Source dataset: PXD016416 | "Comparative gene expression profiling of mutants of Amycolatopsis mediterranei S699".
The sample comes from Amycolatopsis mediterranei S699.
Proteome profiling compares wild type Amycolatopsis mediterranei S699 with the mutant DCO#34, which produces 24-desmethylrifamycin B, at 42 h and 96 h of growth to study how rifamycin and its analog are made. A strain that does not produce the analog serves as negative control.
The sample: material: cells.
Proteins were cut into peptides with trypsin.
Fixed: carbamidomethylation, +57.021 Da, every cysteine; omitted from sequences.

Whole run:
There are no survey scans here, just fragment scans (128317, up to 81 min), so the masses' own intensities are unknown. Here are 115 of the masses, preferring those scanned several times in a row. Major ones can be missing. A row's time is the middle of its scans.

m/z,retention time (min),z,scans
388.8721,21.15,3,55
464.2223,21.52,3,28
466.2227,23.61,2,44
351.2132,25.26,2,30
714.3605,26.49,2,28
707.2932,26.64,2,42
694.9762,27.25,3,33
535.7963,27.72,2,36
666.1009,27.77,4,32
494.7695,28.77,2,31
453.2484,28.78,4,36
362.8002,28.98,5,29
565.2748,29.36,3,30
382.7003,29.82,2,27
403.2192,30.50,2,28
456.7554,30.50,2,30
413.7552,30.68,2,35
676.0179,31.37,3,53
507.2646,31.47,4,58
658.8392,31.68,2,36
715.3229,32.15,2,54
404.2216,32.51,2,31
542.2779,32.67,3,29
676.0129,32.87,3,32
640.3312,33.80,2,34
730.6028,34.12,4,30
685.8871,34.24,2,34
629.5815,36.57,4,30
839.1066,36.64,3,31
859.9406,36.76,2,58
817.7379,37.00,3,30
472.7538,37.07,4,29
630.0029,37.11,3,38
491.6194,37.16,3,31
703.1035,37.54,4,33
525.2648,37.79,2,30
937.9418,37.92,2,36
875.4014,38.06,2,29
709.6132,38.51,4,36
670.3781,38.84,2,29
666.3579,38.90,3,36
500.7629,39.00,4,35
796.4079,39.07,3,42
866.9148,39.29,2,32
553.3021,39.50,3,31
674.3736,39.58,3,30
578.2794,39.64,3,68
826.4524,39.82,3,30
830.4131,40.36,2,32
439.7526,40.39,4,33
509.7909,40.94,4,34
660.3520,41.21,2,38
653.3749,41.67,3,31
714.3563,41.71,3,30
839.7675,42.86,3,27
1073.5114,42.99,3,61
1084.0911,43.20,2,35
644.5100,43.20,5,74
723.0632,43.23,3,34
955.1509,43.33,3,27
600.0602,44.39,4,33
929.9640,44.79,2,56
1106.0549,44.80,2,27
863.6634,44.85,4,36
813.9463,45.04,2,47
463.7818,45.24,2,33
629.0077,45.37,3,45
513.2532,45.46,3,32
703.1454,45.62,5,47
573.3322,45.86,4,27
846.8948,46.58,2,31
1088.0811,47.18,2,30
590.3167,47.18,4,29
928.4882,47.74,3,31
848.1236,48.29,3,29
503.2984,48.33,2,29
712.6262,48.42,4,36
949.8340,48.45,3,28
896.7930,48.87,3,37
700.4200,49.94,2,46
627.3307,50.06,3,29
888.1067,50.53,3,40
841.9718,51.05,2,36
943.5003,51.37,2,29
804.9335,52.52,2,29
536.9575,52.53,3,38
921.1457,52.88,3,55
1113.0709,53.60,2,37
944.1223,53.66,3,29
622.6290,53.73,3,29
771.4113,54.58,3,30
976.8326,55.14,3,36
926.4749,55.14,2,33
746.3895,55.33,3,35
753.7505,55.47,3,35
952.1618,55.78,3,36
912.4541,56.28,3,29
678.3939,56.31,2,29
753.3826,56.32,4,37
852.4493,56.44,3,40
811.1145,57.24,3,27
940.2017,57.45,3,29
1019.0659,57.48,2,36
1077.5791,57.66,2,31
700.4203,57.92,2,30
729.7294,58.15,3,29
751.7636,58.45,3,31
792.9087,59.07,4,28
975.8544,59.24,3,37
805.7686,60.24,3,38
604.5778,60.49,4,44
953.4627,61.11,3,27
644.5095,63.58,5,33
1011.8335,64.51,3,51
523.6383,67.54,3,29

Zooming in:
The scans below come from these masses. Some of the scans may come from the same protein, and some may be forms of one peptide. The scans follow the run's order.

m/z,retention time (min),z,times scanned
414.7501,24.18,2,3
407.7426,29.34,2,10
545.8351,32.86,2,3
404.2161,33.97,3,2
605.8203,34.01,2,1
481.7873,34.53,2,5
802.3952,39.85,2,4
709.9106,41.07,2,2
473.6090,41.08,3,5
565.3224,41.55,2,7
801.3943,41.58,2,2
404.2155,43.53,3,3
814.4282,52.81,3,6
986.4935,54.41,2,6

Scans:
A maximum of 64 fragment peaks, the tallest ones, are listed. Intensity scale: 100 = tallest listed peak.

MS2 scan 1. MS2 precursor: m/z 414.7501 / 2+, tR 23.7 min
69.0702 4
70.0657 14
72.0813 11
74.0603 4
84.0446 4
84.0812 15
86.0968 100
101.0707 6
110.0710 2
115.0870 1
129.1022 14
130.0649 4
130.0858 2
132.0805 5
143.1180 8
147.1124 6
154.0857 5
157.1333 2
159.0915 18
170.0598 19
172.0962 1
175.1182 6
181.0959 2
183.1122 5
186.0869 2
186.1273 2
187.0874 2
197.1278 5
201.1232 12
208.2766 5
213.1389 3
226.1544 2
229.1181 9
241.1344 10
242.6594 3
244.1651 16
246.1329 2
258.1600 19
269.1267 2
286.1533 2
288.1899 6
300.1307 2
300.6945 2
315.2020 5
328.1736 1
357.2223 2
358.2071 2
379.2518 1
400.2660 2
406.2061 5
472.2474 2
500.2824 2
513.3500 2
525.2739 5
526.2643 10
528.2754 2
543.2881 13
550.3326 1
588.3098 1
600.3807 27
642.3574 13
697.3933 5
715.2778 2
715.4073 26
Assignments: 147.1124 [y1] | 244.1651 [y2] | 400.2660 [y3] | 513.3500 [y4] | 600.3807 [y5] | 300.6945 [y5^2+] | 715.4073 [y6] | 358.2071 [y6^2+] | 229.1181 [b2] | 129.1022 [y1-H2O] | 130.0858 [y1-NH3] | 226.1544 [y2-H2O] | 697.3933 [y6-H2O] | 201.1232 [a2] | 357.2223 [int SLR] | 472.2474 [int DSLR] | 70.0657 [imm. P] | 84.0812 [imm. K-NH3] | 86.0968 [imm. L/I]
First choice: IDSLRPK (near certain)
Source protein: Cytochrome P450 (RAM_03250, A0A9R0NRB2)

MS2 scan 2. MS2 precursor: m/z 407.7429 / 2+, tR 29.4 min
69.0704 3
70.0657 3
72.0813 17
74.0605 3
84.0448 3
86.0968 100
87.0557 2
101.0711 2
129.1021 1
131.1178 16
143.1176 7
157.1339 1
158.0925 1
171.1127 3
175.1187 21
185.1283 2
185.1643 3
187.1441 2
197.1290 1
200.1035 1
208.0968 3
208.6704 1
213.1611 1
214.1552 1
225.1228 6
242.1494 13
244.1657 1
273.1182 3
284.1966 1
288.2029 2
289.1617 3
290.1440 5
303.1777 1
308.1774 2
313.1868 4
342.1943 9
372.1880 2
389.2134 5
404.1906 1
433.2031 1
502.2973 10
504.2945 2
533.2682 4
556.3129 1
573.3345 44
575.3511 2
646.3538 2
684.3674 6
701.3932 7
Assignments: 175.1187 [y1] | 290.1440 [y2] | 389.2134 [y3] | 502.2973 [y4] | 573.3345 [y5] | 701.3932 [y6] | 242.1494 [b2] | 313.1868 [b3] | 158.0925 [y1-NH3] | 273.1182 [y2-NH3] | 372.1880 [y3-NH3] | 556.3129 [y5-NH3] | 684.3674 [y6-NH3] | 342.1943 [y6-H2O^2+] | 225.1228 [b2-NH3] | 214.1552 [a2] | 157.1339 [int AL-CO] | 185.1283 [int AL] | 185.1643 [int LV-CO] | 200.1035 [int QA] | 213.1611 [int LV] | 284.1966 [int ALV] | 72.0813 [imm. V] | 84.0448 [imm. Q-NH3] | 86.0968 [imm. L/I] | 101.0711 [imm. Q]
First choice: IQALVDR (near certain)
Source protein: Cytochrome P450 (RAM_03250, A0A9R0NRB2)

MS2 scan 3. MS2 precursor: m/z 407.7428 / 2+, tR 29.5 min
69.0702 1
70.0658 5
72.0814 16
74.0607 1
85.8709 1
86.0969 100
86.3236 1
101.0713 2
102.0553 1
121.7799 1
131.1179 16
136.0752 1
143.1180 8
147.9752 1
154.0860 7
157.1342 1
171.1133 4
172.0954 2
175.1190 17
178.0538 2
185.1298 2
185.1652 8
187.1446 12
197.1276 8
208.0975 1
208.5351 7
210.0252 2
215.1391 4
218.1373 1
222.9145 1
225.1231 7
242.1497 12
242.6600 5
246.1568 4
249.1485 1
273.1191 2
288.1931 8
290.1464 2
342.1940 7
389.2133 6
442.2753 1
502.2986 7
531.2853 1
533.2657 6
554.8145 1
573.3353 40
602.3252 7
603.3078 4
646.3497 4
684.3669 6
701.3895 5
The same precursor as scan 2 and at about the same time. The peaks in common include scan 2's b2, y1, y2, y3, y4, y5 and y6.
Assignments: 175.1190 [y1] | 290.1464 [y2] | 389.2133 [y3] | 502.2986 [y4] | 573.3353 [y5] | 701.3895 [y6] | 242.1497 [b2] | 273.1191 [y2-NH3] | 684.3669 [y6-NH3] | 342.1940 [y6-H2O^2+] | 225.1231 [b2-NH3] | 157.1342 [int AL-CO] | 185.1298 [int AL] | 72.0814 [imm. V] | 86.0969 [imm. L/I] | 101.0713 [imm. Q]
First choice: IQALVDR (near certain)
Source protein: Cytochrome P450 (RAM_03250, A0A9R0NRB2)

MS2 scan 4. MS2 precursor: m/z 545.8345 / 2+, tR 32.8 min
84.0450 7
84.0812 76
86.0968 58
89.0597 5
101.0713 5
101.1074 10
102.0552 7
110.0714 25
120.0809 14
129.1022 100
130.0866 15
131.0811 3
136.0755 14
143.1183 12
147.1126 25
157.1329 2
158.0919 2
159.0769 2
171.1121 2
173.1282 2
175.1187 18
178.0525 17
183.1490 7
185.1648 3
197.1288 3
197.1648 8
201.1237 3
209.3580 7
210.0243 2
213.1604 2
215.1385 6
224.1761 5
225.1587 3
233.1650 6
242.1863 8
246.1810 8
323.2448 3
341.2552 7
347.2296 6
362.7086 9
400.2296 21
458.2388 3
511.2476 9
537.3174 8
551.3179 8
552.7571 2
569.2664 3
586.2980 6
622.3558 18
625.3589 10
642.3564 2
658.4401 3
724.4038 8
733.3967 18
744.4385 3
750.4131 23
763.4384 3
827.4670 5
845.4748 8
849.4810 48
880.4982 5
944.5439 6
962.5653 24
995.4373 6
Assignments: 147.1126 [y1] | 246.1810 [y2] | 347.2296 [y3] | 551.3179 [y5] | 622.3558 [y6] | 750.4131 [y7] | 849.4810 [y8] | 962.5653 [y9] | 242.1863 [b2] | 341.2552 [b3] | 744.4385 [b7] | 129.1022 [y1-H2O] | 130.0866 [y1-NH3] | 224.1761 [b2-H2O] | 225.1587 [b2-NH3] | 323.2448 [b3-H2O] | 101.1074 [a1] | 537.3174 [prec-NH3^2+] | 173.1282 [int TV-CO] | 185.1648 [int LV-CO] | 201.1237 [int TV] | 213.1604 [int LV] | 84.0450 [imm. Q-NH3] | 84.0812 [imm. K-NH3] | 86.0968 [imm. L/I] | 101.0713 [imm. Q] | 120.0809 [imm. F]
First choice: KLVQAGFTVK (near certain)
Source protein: Cytochrome P450 (RAM_03250, A0A9R0NRB2)

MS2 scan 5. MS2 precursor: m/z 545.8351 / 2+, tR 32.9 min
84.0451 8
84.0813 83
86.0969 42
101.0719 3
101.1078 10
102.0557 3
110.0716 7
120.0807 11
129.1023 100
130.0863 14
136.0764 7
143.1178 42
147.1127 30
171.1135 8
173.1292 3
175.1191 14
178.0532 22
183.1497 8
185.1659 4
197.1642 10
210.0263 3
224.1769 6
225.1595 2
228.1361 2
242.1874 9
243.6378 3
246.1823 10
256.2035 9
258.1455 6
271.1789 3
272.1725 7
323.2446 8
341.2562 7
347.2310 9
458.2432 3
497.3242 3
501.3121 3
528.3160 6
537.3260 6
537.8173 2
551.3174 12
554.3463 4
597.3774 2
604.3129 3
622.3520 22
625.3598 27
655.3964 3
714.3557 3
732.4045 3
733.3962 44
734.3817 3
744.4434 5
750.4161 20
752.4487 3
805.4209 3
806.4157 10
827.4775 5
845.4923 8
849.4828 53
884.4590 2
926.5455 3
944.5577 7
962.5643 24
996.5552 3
The same precursor as scan 4 and at about the same time. Shared peaks include scan 4's y1, y2, y3, y5, y6, y7, y8 and y9.
Assignments: 147.1127 [y1] | 246.1823 [y2] | 347.2310 [y3] | 551.3174 [y5] | 622.3520 [y6] | 750.4161 [y7] | 849.4828 [y8] | 962.5643 [y9] | 242.1874 [b2] | 341.2562 [b3] | 597.3774 [b6] | 744.4434 [b7] | 845.4923 [b8] | 944.5577 [b9] | 129.1023 [y1-H2O] | 130.0863 [y1-NH3] | 732.4045 [y7-H2O] | 733.3962 [y7-NH3] | 224.1769 [b2-H2O] | 225.1595 [b2-NH3] | 323.2446 [b3-H2O] | 827.4775 [b8-H2O] | 926.5455 [b9-H2O] | 101.1078 [a1] | 537.3260 [prec-NH3^2+] | 228.1361 [int VQ] | 84.0451 [imm. Q-NH3] | 84.0813 [imm. K-NH3] | 86.0969 [imm. L/I] | 101.0719 [imm. Q] | 120.0807 [imm. F]
First choice: KLVQAGFTVK (near certain)
Source protein: Cytochrome P450 (RAM_03250, A0A9R0NRB2)
Further peaks fit a co-eluting peptide: GLSEPRPFPTGPKPR (3+, m/z 545.97): 171.1135 [b2] | 175.1191 [y1] | 258.1455 [b3] | 272.1725 [y2] | 497.3242 [y4] | 554.3463 [y5] | 752.4487 [y7]

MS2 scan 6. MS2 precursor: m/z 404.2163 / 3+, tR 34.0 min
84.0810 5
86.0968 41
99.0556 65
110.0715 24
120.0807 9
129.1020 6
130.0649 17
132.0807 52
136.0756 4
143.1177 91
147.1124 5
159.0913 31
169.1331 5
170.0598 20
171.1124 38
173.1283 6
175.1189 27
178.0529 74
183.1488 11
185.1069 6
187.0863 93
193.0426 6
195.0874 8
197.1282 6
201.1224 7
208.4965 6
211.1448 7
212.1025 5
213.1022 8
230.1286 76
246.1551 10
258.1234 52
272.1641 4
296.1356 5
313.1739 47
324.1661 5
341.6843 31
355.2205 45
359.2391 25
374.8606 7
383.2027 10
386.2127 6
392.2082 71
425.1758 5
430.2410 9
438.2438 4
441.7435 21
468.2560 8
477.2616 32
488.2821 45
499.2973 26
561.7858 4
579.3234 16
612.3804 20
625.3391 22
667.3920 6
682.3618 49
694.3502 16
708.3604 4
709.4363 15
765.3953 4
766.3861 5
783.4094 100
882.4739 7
Assignments: 175.1189 [y1] | 246.1551 [y2] | 359.2391 [y3] | 488.2821 [y4] | 625.3391 [y5] | 313.1739 [y5^2+] | 682.3618 [y6] | 341.6843 [y6^2+] | 783.4094 [y7] | 392.2082 [y7^2+] | 882.4739 [y8] | 441.7435 [y8^2+] | 477.2616 [y9^2+] | 258.1234 [b2] | 765.3953 [y7-H2O] | 766.3861 [y7-NH3] | 383.2027 [y7-H2O^2+] | 468.2560 [y9-H2O^2+] | 561.7858 [y10-NH3^2+] | 230.1286 [a2] | 143.1177 [int AV-CO] | 171.1124 [int AV] | 173.1283 [int VT-CO] | 195.0874 [int GH] | 201.1224 [int VT] | 296.1356 [int TGH] | 425.1758 [int TGHE] | 86.0968 [imm. L/I] | 110.0715 [imm. H] | 159.0913 [imm. W]
First choice: AWAVTGHELAR (near certain)
Source protein: Cytochrome P450 (RAM_03250, A0A9R0NRB2)

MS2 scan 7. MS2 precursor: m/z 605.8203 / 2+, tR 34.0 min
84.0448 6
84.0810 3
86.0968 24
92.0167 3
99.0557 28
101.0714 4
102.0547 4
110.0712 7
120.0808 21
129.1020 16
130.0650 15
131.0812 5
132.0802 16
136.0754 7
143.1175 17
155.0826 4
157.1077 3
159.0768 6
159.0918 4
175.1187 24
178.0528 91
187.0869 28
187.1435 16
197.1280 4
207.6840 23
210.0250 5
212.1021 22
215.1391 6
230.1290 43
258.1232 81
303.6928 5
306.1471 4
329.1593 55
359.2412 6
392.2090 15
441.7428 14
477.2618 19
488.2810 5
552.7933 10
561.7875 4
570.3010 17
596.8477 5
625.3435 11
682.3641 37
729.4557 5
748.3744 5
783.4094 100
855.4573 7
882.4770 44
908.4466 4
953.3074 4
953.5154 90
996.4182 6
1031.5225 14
Same neutral mass as scan 6, in a different charge state and at about the same time. The peaks in common include that scan's y4, y5, y6, y7, y7^2+, y8, y8^2+ and y9^2+.
Assignments: 175.1187 [y1] | 359.2412 [y3] | 488.2810 [y4] | 625.3435 [y5] | 682.3641 [y6] | 783.4094 [y7] | 392.2090 [y7^2+] | 882.4770 [y8] | 441.7428 [y8^2+] | 953.5154 [y9] | 477.2618 [y9^2+] | 570.3010 [y10^2+] | 258.1232 [b2] | 329.1593 [b3] | 157.1077 [y1-H2O] | 561.7875 [y10-NH3^2+] | 230.1290 [a2] | 131.0812 [int TG-CO] | 159.0768 [int TG] | 84.0448 [imm. E-H2O] | 86.0968 [imm. L/I] | 102.0547 [imm. E] | 110.0712 [imm. H] | 159.0918 [imm. W]
First choice: AWAVTGHELAR (near certain)
Source protein: Cytochrome P450 (RAM_03250, A0A9R0NRB2)

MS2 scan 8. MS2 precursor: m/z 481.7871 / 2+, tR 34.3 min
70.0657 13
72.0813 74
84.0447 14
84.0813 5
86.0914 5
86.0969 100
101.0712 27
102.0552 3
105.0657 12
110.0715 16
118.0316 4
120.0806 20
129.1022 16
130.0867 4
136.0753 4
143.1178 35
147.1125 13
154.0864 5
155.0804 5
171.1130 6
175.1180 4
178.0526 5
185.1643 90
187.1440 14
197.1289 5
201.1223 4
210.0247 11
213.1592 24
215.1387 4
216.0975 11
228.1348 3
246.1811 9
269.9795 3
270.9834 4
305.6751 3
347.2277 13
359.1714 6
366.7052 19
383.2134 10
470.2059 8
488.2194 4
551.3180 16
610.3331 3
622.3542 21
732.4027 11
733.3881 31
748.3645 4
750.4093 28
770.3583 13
Relative to scan 4, the neutral mass is about 128.09 Da lighter. Recurring here: that scan's y1, y2, y3, y5, y6 and y7. Shifted by that mass: scan 4's b3 to 213.1592 (b2 here).
Assignments: 147.1125 [y1] | 246.1811 [y2] | 347.2277 [y3] | 551.3180 [y5] | 622.3542 [y6] | 750.4093 [y7] | 213.1592 [b2] | 129.1022 [y1-H2O] | 130.0867 [y1-NH3] | 732.4027 [y7-H2O] | 733.3881 [y7-NH3] | 366.7052 [y7-H2O^2+] | 185.1643 [a2] | 201.1223 [int TV] | 228.1348 [int VQ] | 72.0813 [imm. V] | 84.0447 [imm. Q-NH3] | 84.0813 [imm. K-NH3] | 86.0969 [imm. L/I] | 101.0712 [imm. Q] | 120.0806 [imm. F]
First choice: LVQAGFTVK (near certain)
Source protein: Cytochrome P450 (RAM_03250, A0A9R0NRB2)

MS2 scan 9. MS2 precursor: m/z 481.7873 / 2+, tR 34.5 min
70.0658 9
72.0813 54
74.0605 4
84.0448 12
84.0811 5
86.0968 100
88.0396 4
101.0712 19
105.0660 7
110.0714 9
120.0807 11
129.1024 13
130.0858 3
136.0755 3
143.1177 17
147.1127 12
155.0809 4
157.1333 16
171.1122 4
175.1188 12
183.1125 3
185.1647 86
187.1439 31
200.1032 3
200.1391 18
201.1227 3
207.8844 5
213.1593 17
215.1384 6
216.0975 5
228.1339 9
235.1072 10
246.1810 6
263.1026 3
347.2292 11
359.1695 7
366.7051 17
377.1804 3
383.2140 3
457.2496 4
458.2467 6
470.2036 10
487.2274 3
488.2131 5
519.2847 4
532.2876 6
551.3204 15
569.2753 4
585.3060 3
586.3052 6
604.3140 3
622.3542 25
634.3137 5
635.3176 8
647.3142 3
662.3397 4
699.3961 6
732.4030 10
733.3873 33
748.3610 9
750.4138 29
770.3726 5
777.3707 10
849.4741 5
The same precursor as scan 8 and at about the same time. The peaks in common include that scan's b2, y1, y2, y3, y5, y6 and y7.
Assignments: 147.1127 [y1] | 246.1810 [y2] | 347.2292 [y3] | 551.3204 [y5] | 622.3542 [y6] | 750.4138 [y7] | 849.4741 [y8] | 213.1593 [b2] | 129.1024 [y1-H2O] | 130.0858 [y1-NH3] | 732.4030 [y7-H2O] | 733.3873 [y7-NH3] | 366.7051 [y7-H2O^2+] | 185.1647 [a2] | 183.1125 [int TV-H2O] | 200.1032 [int QA] | 200.1391 [int VQ-CO] | 201.1227 [int TV] | 228.1339 [int VQ] | 377.1804 [int AGFT] | 72.0813 [imm. V] | 74.0605 [imm. T] | 84.0448 [imm. Q-NH3] | 84.0811 [imm. K-NH3] | 86.0968 [imm. L/I] | 101.0712 [imm. Q] | 120.0807 [imm. F]
First choice: LVQAGFTVK (near certain)
Source protein: Cytochrome P450 (RAM_03250, A0A9R0NRB2)

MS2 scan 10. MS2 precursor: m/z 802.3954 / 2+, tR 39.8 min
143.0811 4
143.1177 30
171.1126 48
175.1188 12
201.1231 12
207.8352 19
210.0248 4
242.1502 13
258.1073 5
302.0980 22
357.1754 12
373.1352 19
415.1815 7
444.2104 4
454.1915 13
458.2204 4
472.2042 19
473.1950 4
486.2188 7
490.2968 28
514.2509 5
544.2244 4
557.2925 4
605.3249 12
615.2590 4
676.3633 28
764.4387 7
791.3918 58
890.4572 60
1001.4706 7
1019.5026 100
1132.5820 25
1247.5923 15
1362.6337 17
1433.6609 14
Assignments: 175.1188 [y1] | 490.2968 [y4] | 605.3249 [y5] | 676.3633 [y6] | 791.3918 [y7] | 890.4572 [y8] | 1019.5026 [y9] | 1132.5820 [y10] | 1247.5923 [y11] | 1362.6337 [y12] | 1433.6609 [y13] | 171.1126 [b2] | 242.1502 [b3] | 357.1754 [b4] | 472.2042 [b5] | 454.1915 [b5-H2O] | 143.1177 [a2] | 444.2104 [a5] | 143.0811 [int AA] | 258.1073 [int AAD] | 302.0980 [int ADD] | 373.1352 [int AADD] | 415.1815 [int ADDI]
First choice: VAADDIEVDADTTIR (near certain)
Source protein: Cytochrome P450 (RAM_03250, A0A9R0NRB2)

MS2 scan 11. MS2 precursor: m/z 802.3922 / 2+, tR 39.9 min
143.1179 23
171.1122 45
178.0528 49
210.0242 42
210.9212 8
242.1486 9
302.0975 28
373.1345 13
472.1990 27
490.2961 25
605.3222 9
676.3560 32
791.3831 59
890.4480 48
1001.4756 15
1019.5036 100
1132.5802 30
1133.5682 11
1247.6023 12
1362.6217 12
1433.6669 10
Same precursor as scan 10 and at about the same time. Shared peaks include that scan's y6, y7, y8, y9, y10, y11, y12 and y13.
Assignments: 490.2961 [y4] | 605.3222 [y5] | 676.3560 [y6] | 791.3831 [y7] | 890.4480 [y8] | 1019.5036 [y9] | 1132.5802 [y10] | 1247.6023 [y11] | 1362.6217 [y12] | 1433.6669 [y13] | 171.1122 [b2] | 242.1486 [b3] | 472.1990 [b5] | 1001.4756 [y9-H2O] | 143.1179 [a2] | 302.0975 [int ADD] | 373.1345 [int AADD]
First choice: VAADDIEVDADTTIR (near certain)
Source protein: Cytochrome P450 (RAM_03250, A0A9R0NRB2)

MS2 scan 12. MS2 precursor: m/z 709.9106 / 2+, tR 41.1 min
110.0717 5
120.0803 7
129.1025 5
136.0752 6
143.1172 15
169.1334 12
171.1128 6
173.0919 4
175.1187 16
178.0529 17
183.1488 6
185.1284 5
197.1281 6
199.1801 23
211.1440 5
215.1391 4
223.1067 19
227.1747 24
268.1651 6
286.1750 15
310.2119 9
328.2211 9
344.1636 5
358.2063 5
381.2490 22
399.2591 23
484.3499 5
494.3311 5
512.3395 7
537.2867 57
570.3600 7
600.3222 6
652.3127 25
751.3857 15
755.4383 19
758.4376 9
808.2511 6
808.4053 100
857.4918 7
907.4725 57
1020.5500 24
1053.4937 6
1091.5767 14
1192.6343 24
Assignments: 175.1187 [y1] | 537.2867 [y5] | 652.3127 [y6] | 751.3857 [y7] | 808.4053 [y8] | 907.4725 [y9] | 1020.5500 [y10] | 1091.5767 [y11] | 1192.6343 [y12] | 227.1747 [b2] | 328.2211 [b3] | 399.2591 [b4] | 512.3395 [b5] | 310.2119 [b3-H2O] | 381.2490 [b4-H2O] | 494.3311 [b5-H2O] | 199.1801 [a2] | 484.3499 [a5] | 173.0919 [int TA] | 185.1284 [int AL] | 197.1281 [int LT-H2O] | 215.1391 [int LT] | 268.1651 [int LTA-H2O] | 286.1750 [int LTA] | 110.0717 [imm. H]
First choice: LLTALVGVDGPAHR (near certain)
Source protein: Cytochrome P450 (RAM_03250, A0A9R0NRB2)

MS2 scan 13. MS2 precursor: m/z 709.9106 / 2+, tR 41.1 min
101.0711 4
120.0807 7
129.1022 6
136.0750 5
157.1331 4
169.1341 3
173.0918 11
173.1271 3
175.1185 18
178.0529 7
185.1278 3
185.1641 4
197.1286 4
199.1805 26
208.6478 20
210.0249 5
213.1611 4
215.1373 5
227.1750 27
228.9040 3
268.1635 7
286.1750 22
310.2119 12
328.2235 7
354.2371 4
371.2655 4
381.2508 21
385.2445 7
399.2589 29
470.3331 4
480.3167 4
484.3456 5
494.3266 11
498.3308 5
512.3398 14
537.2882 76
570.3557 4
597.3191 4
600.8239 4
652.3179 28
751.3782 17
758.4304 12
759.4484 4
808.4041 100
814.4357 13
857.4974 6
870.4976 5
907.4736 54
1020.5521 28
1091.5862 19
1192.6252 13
The same precursor as scan 12 and at about the same time. Recurring here: that scan's y5, y6, y7, y8, y9, y10, y11 and y12.
Assignments: 175.1185 [y1] | 537.2882 [y5] | 652.3179 [y6] | 751.3782 [y7] | 808.4041 [y8] | 907.4736 [y9] | 1020.5521 [y10] | 1091.5862 [y11] | 1192.6252 [y12] | 227.1750 [b2] | 328.2235 [b3] | 399.2589 [b4] | 512.3398 [b5] | 310.2119 [b3-H2O] | 381.2508 [b4-H2O] | 494.3266 [b5-H2O] | 199.1805 [a2] | 371.2655 [a4] | 484.3456 [a5] | 157.1331 [int AL-CO] | 173.0918 [int TA] | 185.1278 [int AL] | 185.1641 [int LV-CO] | 197.1286 [int LT-H2O] | 213.1611 [int LV] | 215.1373 [int LT] | 268.1635 [int LTA-H2O] | 286.1750 [int LTA] | 385.2445 [int TALV]
First choice: LLTALVGVDGPAHR (near certain)
Source protein: Cytochrome P450 (RAM_03250, A0A9R0NRB2)

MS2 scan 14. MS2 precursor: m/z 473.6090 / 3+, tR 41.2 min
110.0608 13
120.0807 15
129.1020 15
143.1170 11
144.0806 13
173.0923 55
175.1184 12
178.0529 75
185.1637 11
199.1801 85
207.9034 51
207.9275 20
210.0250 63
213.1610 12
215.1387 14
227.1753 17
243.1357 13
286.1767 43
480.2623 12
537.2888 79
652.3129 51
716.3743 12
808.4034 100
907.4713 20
Same neutral mass as scan 12, at another charge and at about the same time. Shared peaks include that scan's b2, y1, y5, y6, y8 and y9.
Assignments: 175.1184 [y1] | 480.2623 [y4] | 537.2888 [y5] | 652.3129 [y6] | 808.4034 [y8] | 907.4713 [y9] | 227.1753 [b2] | 199.1801 [a2] | 173.0923 [int TA] | 185.1637 [int LV-CO] | 213.1610 [int LV] | 215.1387 [int LT] | 286.1767 [int LTA]
First choice: LLTALVGVDGPAHR (near certain)
Source protein: Cytochrome P450 (RAM_03250, A0A9R0NRB2)

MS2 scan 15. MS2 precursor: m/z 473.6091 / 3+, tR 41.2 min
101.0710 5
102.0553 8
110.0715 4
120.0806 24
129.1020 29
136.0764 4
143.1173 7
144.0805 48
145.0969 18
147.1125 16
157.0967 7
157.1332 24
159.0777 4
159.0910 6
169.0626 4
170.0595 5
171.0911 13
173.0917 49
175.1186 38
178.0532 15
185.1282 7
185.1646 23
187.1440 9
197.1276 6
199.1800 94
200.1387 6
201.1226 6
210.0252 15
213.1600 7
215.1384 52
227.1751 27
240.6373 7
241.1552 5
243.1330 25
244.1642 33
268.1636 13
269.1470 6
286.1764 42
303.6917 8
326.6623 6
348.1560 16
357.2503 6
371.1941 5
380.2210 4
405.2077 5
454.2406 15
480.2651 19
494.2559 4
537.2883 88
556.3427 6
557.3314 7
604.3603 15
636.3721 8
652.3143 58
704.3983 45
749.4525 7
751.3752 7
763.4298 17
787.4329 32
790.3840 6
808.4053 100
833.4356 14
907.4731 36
Same precursor as scan 14 and at about the same time. The peaks in common include scan 14's b2, y1, y4, y5, y6, y8 and y9.
Assignments: 175.1186 [y1] | 480.2651 [y4] | 240.6373 [y4^2+] | 537.2883 [y5] | 269.1470 [y5^2+] | 652.3143 [y6] | 326.6623 [y6^2+] | 808.4053 [y8] | 907.4731 [y9] | 454.2406 [y9^2+] | 227.1751 [b2] | 199.1800 [a2] | 129.1020 [int VG-CO] | 145.0969 [int TA-CO] | 157.0967 [int VG] | 157.1332 [int AL-CO] | 173.0917 [int TA] | 185.1282 [int AL] | 185.1646 [int LV-CO] | 187.1440 [int LT-CO] | 197.1276 [int LT-H2O] | 213.1600 [int LV] | 215.1384 [int LT] | 268.1636 [int LTA-H2O] | 286.1764 [int LTA] | 371.1941 [int VGVD] | 110.0715 [imm. H]
First choice: LLTALVGVDGPAHR (near certain)
Source protein: Cytochrome P450 (RAM_03250, A0A9R0NRB2)

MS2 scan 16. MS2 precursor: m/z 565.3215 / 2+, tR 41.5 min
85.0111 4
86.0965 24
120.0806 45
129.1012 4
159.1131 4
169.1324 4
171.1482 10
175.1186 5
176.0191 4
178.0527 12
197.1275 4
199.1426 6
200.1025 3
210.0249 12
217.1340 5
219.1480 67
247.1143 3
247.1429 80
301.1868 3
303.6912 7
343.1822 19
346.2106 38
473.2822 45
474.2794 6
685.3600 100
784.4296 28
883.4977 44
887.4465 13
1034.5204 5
Assignments: 175.1186 [y1] | 473.2822 [y4] | 685.3600 [y6] | 343.1822 [y6^2+] | 784.4296 [y7] | 883.4977 [y8] | 247.1429 [b2] | 346.2106 [b3] | 219.1480 [a2] | 169.1324 [int VP-CO] | 171.1482 [int VV-CO] | 197.1275 [int VP] | 199.1426 [int VV] | 86.0965 [imm. L/I] | 120.0806 [imm. F]
First choice: FVVVPDGLQR (near certain)
Source protein: Cytochrome P450 (RAM_03250, A0A9R0NRB2)

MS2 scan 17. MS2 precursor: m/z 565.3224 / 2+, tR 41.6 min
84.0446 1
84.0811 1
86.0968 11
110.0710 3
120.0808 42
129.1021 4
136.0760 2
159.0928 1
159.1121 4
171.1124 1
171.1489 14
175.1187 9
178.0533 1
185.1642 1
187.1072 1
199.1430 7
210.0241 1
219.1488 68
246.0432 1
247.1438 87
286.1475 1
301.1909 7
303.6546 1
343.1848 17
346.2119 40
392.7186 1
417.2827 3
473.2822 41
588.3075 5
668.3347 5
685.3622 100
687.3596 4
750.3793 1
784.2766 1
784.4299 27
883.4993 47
The same precursor as scan 16 and at about the same time. Shared peaks include scan 16's b2, b3, y1, y4, y6, y6^2+, y7 and y8.
Assignments: 175.1187 [y1] | 473.2822 [y4] | 588.3075 [y5] | 685.3622 [y6] | 343.1848 [y6^2+] | 784.4299 [y7] | 392.7186 [y7^2+] | 883.4993 [y8] | 247.1438 [b2] | 346.2119 [b3] | 286.1475 [y2-NH3] | 668.3347 [y6-NH3] | 219.1488 [a2] | 171.1124 [int GL] | 171.1489 [int VV-CO] | 199.1430 [int VV] | 84.0446 [imm. Q-NH3] | 86.0968 [imm. L/I] | 120.0808 [imm. F]
First choice: FVVVPDGLQR (near certain)
Source protein: Cytochrome P450 (RAM_03250, A0A9R0NRB2)

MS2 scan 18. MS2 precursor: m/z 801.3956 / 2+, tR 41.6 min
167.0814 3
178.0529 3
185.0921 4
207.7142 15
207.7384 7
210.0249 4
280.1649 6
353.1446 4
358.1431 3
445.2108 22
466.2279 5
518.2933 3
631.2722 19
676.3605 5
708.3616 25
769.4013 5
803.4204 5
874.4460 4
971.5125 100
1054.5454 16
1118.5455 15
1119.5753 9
Assignments: 518.2933 [y4] | 803.4204 [y7] | 971.5125 [y9] | 1118.5455 [y10] | 708.3616 [y13^2+] | 631.2722 [b6] | 1054.5454 [y10-CH4SO] | 676.3605 [y13-CH4SO^2+] | 353.1446 [b4-H2O] | 466.2279 [b5-H2O] | 167.0814 [int PS-H2O] | 185.0921 [int PS] | 445.2108 [int PSLM[Oxidation]]
First choice: ADPSLM[Oxidation]PAAVDELTR (very likely)
Source protein: Cytochrome P450 (RAM_03250, A0A9R0NRB2)

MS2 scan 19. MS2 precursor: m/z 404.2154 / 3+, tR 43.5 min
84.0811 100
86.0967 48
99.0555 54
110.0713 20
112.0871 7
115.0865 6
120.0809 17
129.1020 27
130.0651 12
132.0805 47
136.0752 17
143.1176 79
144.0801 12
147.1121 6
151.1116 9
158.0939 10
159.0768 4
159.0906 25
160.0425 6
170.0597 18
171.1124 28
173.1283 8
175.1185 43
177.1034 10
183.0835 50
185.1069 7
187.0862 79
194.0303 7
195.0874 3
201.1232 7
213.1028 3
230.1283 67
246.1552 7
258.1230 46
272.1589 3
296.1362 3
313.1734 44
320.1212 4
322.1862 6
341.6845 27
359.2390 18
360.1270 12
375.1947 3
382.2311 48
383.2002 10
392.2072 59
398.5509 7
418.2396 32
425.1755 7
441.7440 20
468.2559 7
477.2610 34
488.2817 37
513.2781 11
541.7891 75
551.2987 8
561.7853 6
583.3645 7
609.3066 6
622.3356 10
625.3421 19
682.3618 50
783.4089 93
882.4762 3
Same neutral mass as scan 7, in a different charge state, but 10 min later. Shared peaks include that scan's y4, y5, y6, y7, y7^2+, y8, y8^2+ and y9^2+.
Assignments: 175.1185 [y1] | 246.1552 [y2] | 359.2390 [y3] | 488.2817 [y4] | 625.3421 [y5] | 313.1734 [y5^2+] | 682.3618 [y6] | 341.6845 [y6^2+] | 783.4089 [y7] | 392.2072 [y7^2+] | 882.4762 [y8] | 441.7440 [y8^2+] | 477.2610 [y9^2+] | 258.1230 [b2] | 158.0939 [y1-NH3] | 383.2002 [y7-H2O^2+] | 468.2559 [y9-H2O^2+] | 561.7853 [y10-NH3^2+] | 230.1283 [a2] | 143.1176 [int AV-CO] | 159.0768 [int TG] | 171.1124 [int AV] | 173.1283 [int VT-CO] | 195.0874 [int GH] | 201.1232 [int VT] | 272.1589 [int AVT] | 296.1362 [int TGH] | 425.1755 [int TGHE] | 86.0967 [imm. L/I] | 110.0713 [imm. H] | 112.0871 [imm. R-NH3] | 159.0906 [imm. W]
First choice: AWAVTGHELAR (near certain)
Source protein: Cytochrome P450 (RAM_03250, A0A9R0NRB2)

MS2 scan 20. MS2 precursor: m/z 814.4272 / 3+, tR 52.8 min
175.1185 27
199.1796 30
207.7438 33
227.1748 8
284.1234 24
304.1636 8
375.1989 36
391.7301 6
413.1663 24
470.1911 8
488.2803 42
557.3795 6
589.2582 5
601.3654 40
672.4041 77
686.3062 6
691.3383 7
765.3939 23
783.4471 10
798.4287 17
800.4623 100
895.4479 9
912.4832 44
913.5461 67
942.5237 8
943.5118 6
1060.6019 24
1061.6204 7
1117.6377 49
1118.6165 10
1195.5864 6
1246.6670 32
Assignments: 175.1185 [y1] | 304.1636 [y2] | 375.1989 [y3] | 488.2803 [y4] | 601.3654 [y5] | 672.4041 [y6] | 800.4623 [y7] | 913.5461 [y8] | 1060.6019 [y9] | 1117.6377 [y10] | 1246.6670 [y11] | 765.3939 [y14^2+] | 227.1748 [b2] | 798.4287 [b7] | 912.4832 [b8] | 1195.5864 [b11] | 691.3383 [b13^2+] | 783.4471 [y7-NH3] | 391.7301 [y7-H2O^2+] | 895.4479 [b8-NH3] | 199.1796 [a2] | 284.1234 [int PGE] | 413.1663 [int PGEE]
First choice: LIDKAEQNPGEEGFLQALLAER (near certain)
Source protein: Cytochrome P450 (RAM_03250, A0A9R0NRB2)

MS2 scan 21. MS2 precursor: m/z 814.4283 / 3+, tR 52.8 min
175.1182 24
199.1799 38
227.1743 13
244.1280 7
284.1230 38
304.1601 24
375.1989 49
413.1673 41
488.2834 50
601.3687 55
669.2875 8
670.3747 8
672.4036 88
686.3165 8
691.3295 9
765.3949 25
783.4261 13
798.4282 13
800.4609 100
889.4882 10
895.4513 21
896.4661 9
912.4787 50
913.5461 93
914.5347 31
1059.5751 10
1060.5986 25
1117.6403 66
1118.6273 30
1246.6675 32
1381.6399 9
The same precursor as scan 20 and at about the same time. Recurring here: scan 20's y5, y6, y7, y8, y9, y10, y11 and y14^2+.
Assignments: 175.1182 [y1] | 304.1601 [y2] | 375.1989 [y3] | 488.2834 [y4] | 601.3687 [y5] | 672.4036 [y6] | 800.4609 [y7] | 913.5461 [y8] | 1060.5986 [y9] | 1117.6403 [y10] | 1246.6675 [y11] | 765.3949 [y14^2+] | 227.1743 [b2] | 670.3747 [b6] | 798.4282 [b7] | 912.4787 [b8] | 1381.6399 [b13] | 691.3295 [b13^2+] | 783.4261 [y7-NH3] | 895.4513 [b8-NH3] | 199.1799 [a2] | 244.1280 [int DK] | 284.1230 [int PGE] | 413.1673 [int PGEE]
First choice: LIDKAEQNPGEEGFLQALLAER (near certain)
Source protein: Cytochrome P450 (RAM_03250, A0A9R0NRB2)

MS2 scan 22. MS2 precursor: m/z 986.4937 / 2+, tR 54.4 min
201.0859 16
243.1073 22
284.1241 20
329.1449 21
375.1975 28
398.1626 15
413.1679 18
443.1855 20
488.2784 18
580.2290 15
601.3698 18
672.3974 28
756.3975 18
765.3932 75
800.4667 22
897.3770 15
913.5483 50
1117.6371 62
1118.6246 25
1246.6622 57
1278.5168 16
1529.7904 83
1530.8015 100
Against scan 20, the neutral mass is about 469.29 Da lighter. The peaks in common include that scan's y4, y5, y6, y7, y8, y10, y11 and y14^2+. Moved by the same mass: that scan's b7 to 329.1449 (b3 here), b8 to 443.1855 (b4 here).
Assignments: 375.1975 [y3] | 488.2784 [y4] | 601.3698 [y5] | 672.3974 [y6] | 800.4667 [y7] | 913.5483 [y8] | 1117.6371 [y10] | 1246.6622 [y11] | 1529.7904 [y14] | 765.3932 [y14^2+] | 201.0859 [b2] | 329.1449 [b3] | 443.1855 [b4] | 756.3975 [y14-H2O^2+] | 580.2290 [b6-NH3] | 243.1073 [int QN] | 284.1241 [int PGE] | 398.1626 [int NPGE] | 413.1679 [int PGEE] | 1530.8015 [y14 iso1]
First choice: AEQNPGEEGFLQALLAER (near certain)
Source protein: Cytochrome P450 (RAM_03250, A0A9R0NRB2)

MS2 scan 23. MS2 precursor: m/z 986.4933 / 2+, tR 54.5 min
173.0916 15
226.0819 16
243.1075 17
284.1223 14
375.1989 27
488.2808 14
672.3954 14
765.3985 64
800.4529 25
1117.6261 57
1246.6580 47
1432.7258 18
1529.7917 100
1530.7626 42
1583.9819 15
Same precursor as scan 22 and at about the same time. Recurring here: that scan's y3, y4, y6, y7, y10, y11, y14 and y14^2+.
Assignments: 375.1989 [y3] | 488.2808 [y4] | 672.3954 [y6] | 800.4529 [y7] | 1117.6261 [y10] | 1246.6580 [y11] | 1432.7258 [y13] | 1529.7917 [y14] | 765.3985 [y14^2+] | 173.0916 [a2] | 243.1075 [int QN] | 284.1223 [int PGE]
First choice: AEQNPGEEGFLQALLAER (very likely)
Source protein: Cytochrome P450 (RAM_03250, A0A9R0NRB2)

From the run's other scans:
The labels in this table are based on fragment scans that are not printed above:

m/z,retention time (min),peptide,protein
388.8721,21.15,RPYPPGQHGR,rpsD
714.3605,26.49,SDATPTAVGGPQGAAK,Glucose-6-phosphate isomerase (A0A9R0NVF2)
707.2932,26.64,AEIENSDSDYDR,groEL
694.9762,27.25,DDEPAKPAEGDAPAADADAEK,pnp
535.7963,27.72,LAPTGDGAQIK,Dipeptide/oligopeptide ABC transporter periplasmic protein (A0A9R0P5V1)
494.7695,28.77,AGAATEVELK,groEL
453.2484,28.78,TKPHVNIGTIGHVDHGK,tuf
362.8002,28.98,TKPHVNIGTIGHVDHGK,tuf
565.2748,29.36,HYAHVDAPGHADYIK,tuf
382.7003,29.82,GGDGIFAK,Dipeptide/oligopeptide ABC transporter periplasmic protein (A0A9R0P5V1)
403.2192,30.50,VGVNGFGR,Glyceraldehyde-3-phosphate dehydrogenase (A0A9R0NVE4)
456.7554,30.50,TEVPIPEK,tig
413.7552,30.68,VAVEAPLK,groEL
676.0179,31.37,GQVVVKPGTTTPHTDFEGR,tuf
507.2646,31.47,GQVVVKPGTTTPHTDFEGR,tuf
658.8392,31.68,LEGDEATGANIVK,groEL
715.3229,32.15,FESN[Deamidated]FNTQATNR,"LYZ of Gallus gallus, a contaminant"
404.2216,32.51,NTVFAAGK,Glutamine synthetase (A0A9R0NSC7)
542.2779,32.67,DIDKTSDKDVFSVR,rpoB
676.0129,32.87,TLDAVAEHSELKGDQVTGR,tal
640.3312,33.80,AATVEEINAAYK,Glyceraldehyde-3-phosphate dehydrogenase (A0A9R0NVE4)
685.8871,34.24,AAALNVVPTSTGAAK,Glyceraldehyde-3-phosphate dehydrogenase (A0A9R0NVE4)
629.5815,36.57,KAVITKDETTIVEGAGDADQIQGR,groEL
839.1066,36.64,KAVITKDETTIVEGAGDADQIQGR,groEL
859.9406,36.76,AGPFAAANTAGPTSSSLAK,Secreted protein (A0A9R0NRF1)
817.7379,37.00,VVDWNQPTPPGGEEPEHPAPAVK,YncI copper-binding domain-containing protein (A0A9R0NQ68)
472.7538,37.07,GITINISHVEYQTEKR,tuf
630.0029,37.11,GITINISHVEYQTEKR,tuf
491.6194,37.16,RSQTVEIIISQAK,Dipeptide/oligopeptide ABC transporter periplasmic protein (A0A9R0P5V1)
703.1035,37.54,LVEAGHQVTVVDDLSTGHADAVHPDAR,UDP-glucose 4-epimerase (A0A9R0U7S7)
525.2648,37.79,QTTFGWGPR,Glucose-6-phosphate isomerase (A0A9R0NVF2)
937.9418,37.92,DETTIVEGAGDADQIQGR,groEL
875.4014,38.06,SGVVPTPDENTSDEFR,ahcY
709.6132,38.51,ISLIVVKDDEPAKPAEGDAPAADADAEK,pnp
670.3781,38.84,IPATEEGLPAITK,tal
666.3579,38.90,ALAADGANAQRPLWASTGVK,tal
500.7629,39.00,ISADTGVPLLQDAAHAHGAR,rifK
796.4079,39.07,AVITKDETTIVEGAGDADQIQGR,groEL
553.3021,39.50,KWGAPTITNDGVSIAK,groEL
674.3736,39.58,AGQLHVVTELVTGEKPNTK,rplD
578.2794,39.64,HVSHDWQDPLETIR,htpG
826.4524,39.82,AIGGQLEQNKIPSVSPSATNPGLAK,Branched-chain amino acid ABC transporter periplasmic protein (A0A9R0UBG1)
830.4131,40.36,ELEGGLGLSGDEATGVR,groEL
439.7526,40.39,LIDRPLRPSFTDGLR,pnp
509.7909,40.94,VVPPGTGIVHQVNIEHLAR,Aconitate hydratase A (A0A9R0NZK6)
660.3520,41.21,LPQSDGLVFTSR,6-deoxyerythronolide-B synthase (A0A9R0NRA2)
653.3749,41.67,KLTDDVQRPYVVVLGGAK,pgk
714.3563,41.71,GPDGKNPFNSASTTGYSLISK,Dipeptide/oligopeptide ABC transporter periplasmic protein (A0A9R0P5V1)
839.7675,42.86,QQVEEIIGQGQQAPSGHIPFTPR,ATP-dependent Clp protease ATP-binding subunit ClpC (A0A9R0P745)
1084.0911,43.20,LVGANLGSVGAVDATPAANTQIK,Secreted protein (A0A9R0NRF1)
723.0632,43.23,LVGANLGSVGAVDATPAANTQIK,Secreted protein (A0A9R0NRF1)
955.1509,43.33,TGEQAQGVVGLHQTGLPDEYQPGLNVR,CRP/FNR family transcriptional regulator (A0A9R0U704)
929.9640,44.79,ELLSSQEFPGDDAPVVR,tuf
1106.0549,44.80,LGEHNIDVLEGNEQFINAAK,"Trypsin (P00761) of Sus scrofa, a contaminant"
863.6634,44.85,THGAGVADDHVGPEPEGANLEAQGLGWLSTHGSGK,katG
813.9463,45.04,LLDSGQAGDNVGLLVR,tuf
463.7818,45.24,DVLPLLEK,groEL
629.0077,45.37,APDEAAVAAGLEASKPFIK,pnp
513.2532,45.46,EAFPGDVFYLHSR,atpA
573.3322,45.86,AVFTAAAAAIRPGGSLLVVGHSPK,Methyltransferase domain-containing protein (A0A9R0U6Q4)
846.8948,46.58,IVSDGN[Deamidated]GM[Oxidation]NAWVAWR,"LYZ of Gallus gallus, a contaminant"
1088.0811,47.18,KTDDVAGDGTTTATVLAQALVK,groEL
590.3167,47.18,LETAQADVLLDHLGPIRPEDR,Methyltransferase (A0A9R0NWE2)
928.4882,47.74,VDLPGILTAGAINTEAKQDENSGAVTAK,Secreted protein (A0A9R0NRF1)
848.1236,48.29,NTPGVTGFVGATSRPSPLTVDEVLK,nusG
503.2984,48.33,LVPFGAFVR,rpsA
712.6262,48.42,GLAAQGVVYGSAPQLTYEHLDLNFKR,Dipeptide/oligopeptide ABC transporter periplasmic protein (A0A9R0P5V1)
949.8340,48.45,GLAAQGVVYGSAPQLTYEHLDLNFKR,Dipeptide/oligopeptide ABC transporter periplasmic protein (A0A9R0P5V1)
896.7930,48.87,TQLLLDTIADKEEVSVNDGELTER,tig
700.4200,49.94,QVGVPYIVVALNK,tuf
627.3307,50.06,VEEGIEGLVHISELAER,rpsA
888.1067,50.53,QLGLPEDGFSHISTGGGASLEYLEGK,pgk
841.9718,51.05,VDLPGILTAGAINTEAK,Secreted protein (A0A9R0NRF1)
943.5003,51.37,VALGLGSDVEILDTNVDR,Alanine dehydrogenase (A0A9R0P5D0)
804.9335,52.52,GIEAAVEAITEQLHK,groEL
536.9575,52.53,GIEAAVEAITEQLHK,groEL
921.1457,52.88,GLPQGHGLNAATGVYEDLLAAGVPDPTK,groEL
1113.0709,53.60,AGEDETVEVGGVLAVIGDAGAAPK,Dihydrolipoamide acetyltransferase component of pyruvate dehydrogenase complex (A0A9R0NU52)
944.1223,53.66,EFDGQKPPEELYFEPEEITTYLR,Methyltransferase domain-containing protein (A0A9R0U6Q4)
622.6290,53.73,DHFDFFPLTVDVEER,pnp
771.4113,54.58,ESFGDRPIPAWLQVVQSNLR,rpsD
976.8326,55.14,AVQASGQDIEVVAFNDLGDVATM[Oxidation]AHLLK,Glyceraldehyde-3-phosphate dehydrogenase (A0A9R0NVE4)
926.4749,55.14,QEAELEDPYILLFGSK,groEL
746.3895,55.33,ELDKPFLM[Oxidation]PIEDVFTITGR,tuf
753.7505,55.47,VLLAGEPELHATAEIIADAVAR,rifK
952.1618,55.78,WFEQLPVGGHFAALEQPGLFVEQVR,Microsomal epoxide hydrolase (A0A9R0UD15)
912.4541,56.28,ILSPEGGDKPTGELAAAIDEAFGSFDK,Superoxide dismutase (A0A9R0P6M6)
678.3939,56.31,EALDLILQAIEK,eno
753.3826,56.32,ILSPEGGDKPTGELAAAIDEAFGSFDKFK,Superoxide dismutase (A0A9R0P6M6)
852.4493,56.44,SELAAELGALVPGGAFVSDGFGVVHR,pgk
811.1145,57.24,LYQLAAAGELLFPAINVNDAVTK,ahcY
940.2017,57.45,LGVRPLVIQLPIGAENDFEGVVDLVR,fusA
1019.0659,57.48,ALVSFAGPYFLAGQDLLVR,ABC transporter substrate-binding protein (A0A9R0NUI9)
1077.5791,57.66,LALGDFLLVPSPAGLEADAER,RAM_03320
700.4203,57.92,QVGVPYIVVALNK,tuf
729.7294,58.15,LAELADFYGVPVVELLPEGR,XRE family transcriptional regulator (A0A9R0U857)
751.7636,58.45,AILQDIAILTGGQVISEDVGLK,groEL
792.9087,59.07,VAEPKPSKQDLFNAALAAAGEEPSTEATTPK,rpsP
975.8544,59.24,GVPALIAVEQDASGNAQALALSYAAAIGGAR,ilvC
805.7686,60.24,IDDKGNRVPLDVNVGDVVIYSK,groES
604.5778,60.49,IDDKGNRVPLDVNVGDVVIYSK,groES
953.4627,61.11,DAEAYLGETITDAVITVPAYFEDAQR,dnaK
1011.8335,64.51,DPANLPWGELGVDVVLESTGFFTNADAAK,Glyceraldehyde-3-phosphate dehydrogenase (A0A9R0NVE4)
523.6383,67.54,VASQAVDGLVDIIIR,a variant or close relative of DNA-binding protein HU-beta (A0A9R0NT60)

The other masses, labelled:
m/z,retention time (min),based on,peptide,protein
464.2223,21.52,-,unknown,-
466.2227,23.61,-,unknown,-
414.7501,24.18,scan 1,IDSLRPK,Cytochrome P450 (A0A9R0NRB2)
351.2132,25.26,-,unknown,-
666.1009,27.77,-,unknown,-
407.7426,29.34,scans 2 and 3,IQALVDR,Cytochrome P450 (A0A9R0NRB2)
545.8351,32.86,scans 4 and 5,KLVQAGFTVK,Cytochrome P450 (A0A9R0NRB2)
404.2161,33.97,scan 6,AWAVTGHELAR,Cytochrome P450 (A0A9R0NRB2)
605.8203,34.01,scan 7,AWAVTGHELAR,Cytochrome P450 (A0A9R0NRB2)
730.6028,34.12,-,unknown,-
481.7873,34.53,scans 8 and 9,LVQAGFTVK,Cytochrome P450 (A0A9R0NRB2)
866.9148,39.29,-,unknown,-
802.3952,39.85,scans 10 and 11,VAADDIEVDADTTIR,Cytochrome P450 (A0A9R0NRB2)
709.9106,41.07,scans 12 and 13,LLTALVGVDGPAHR,Cytochrome P450 (A0A9R0NRB2)
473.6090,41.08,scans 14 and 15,LLTALVGVDGPAHR,Cytochrome P450 (A0A9R0NRB2)
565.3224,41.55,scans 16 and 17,FVVVPDGLQR,Cytochrome P450 (A0A9R0NRB2)
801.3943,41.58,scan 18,ADPSLM[Oxidation]PAAVDELTR,Cytochrome P450 (A0A9R0NRB2)
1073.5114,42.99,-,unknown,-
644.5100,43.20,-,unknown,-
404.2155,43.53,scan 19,AWAVTGHELAR,Cytochrome P450 (A0A9R0NRB2)
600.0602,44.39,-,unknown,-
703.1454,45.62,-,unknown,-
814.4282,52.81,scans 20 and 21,LIDKAEQNPGEEGFLQALLAER,Cytochrome P450 (A0A9R0NRB2)
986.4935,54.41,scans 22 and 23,AEQNPGEEGFLQALLAER,Cytochrome P450 (A0A9R0NRB2)
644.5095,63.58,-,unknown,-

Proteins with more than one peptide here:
- Scans 1, 2, 3, 4, 5, 6, 7, 8, 9, 10, 11, 12, 13, 14, 15, 16, 17, 18, 19, 20, 21, 22 and 23: 11 peptides of Cytochrome P450 (RAM_03250, A0A9R0NRB2). These scans cover residues 41-51, 89-102, 106-115, 117-130, 198-219 and 268-307 of its 403 residues.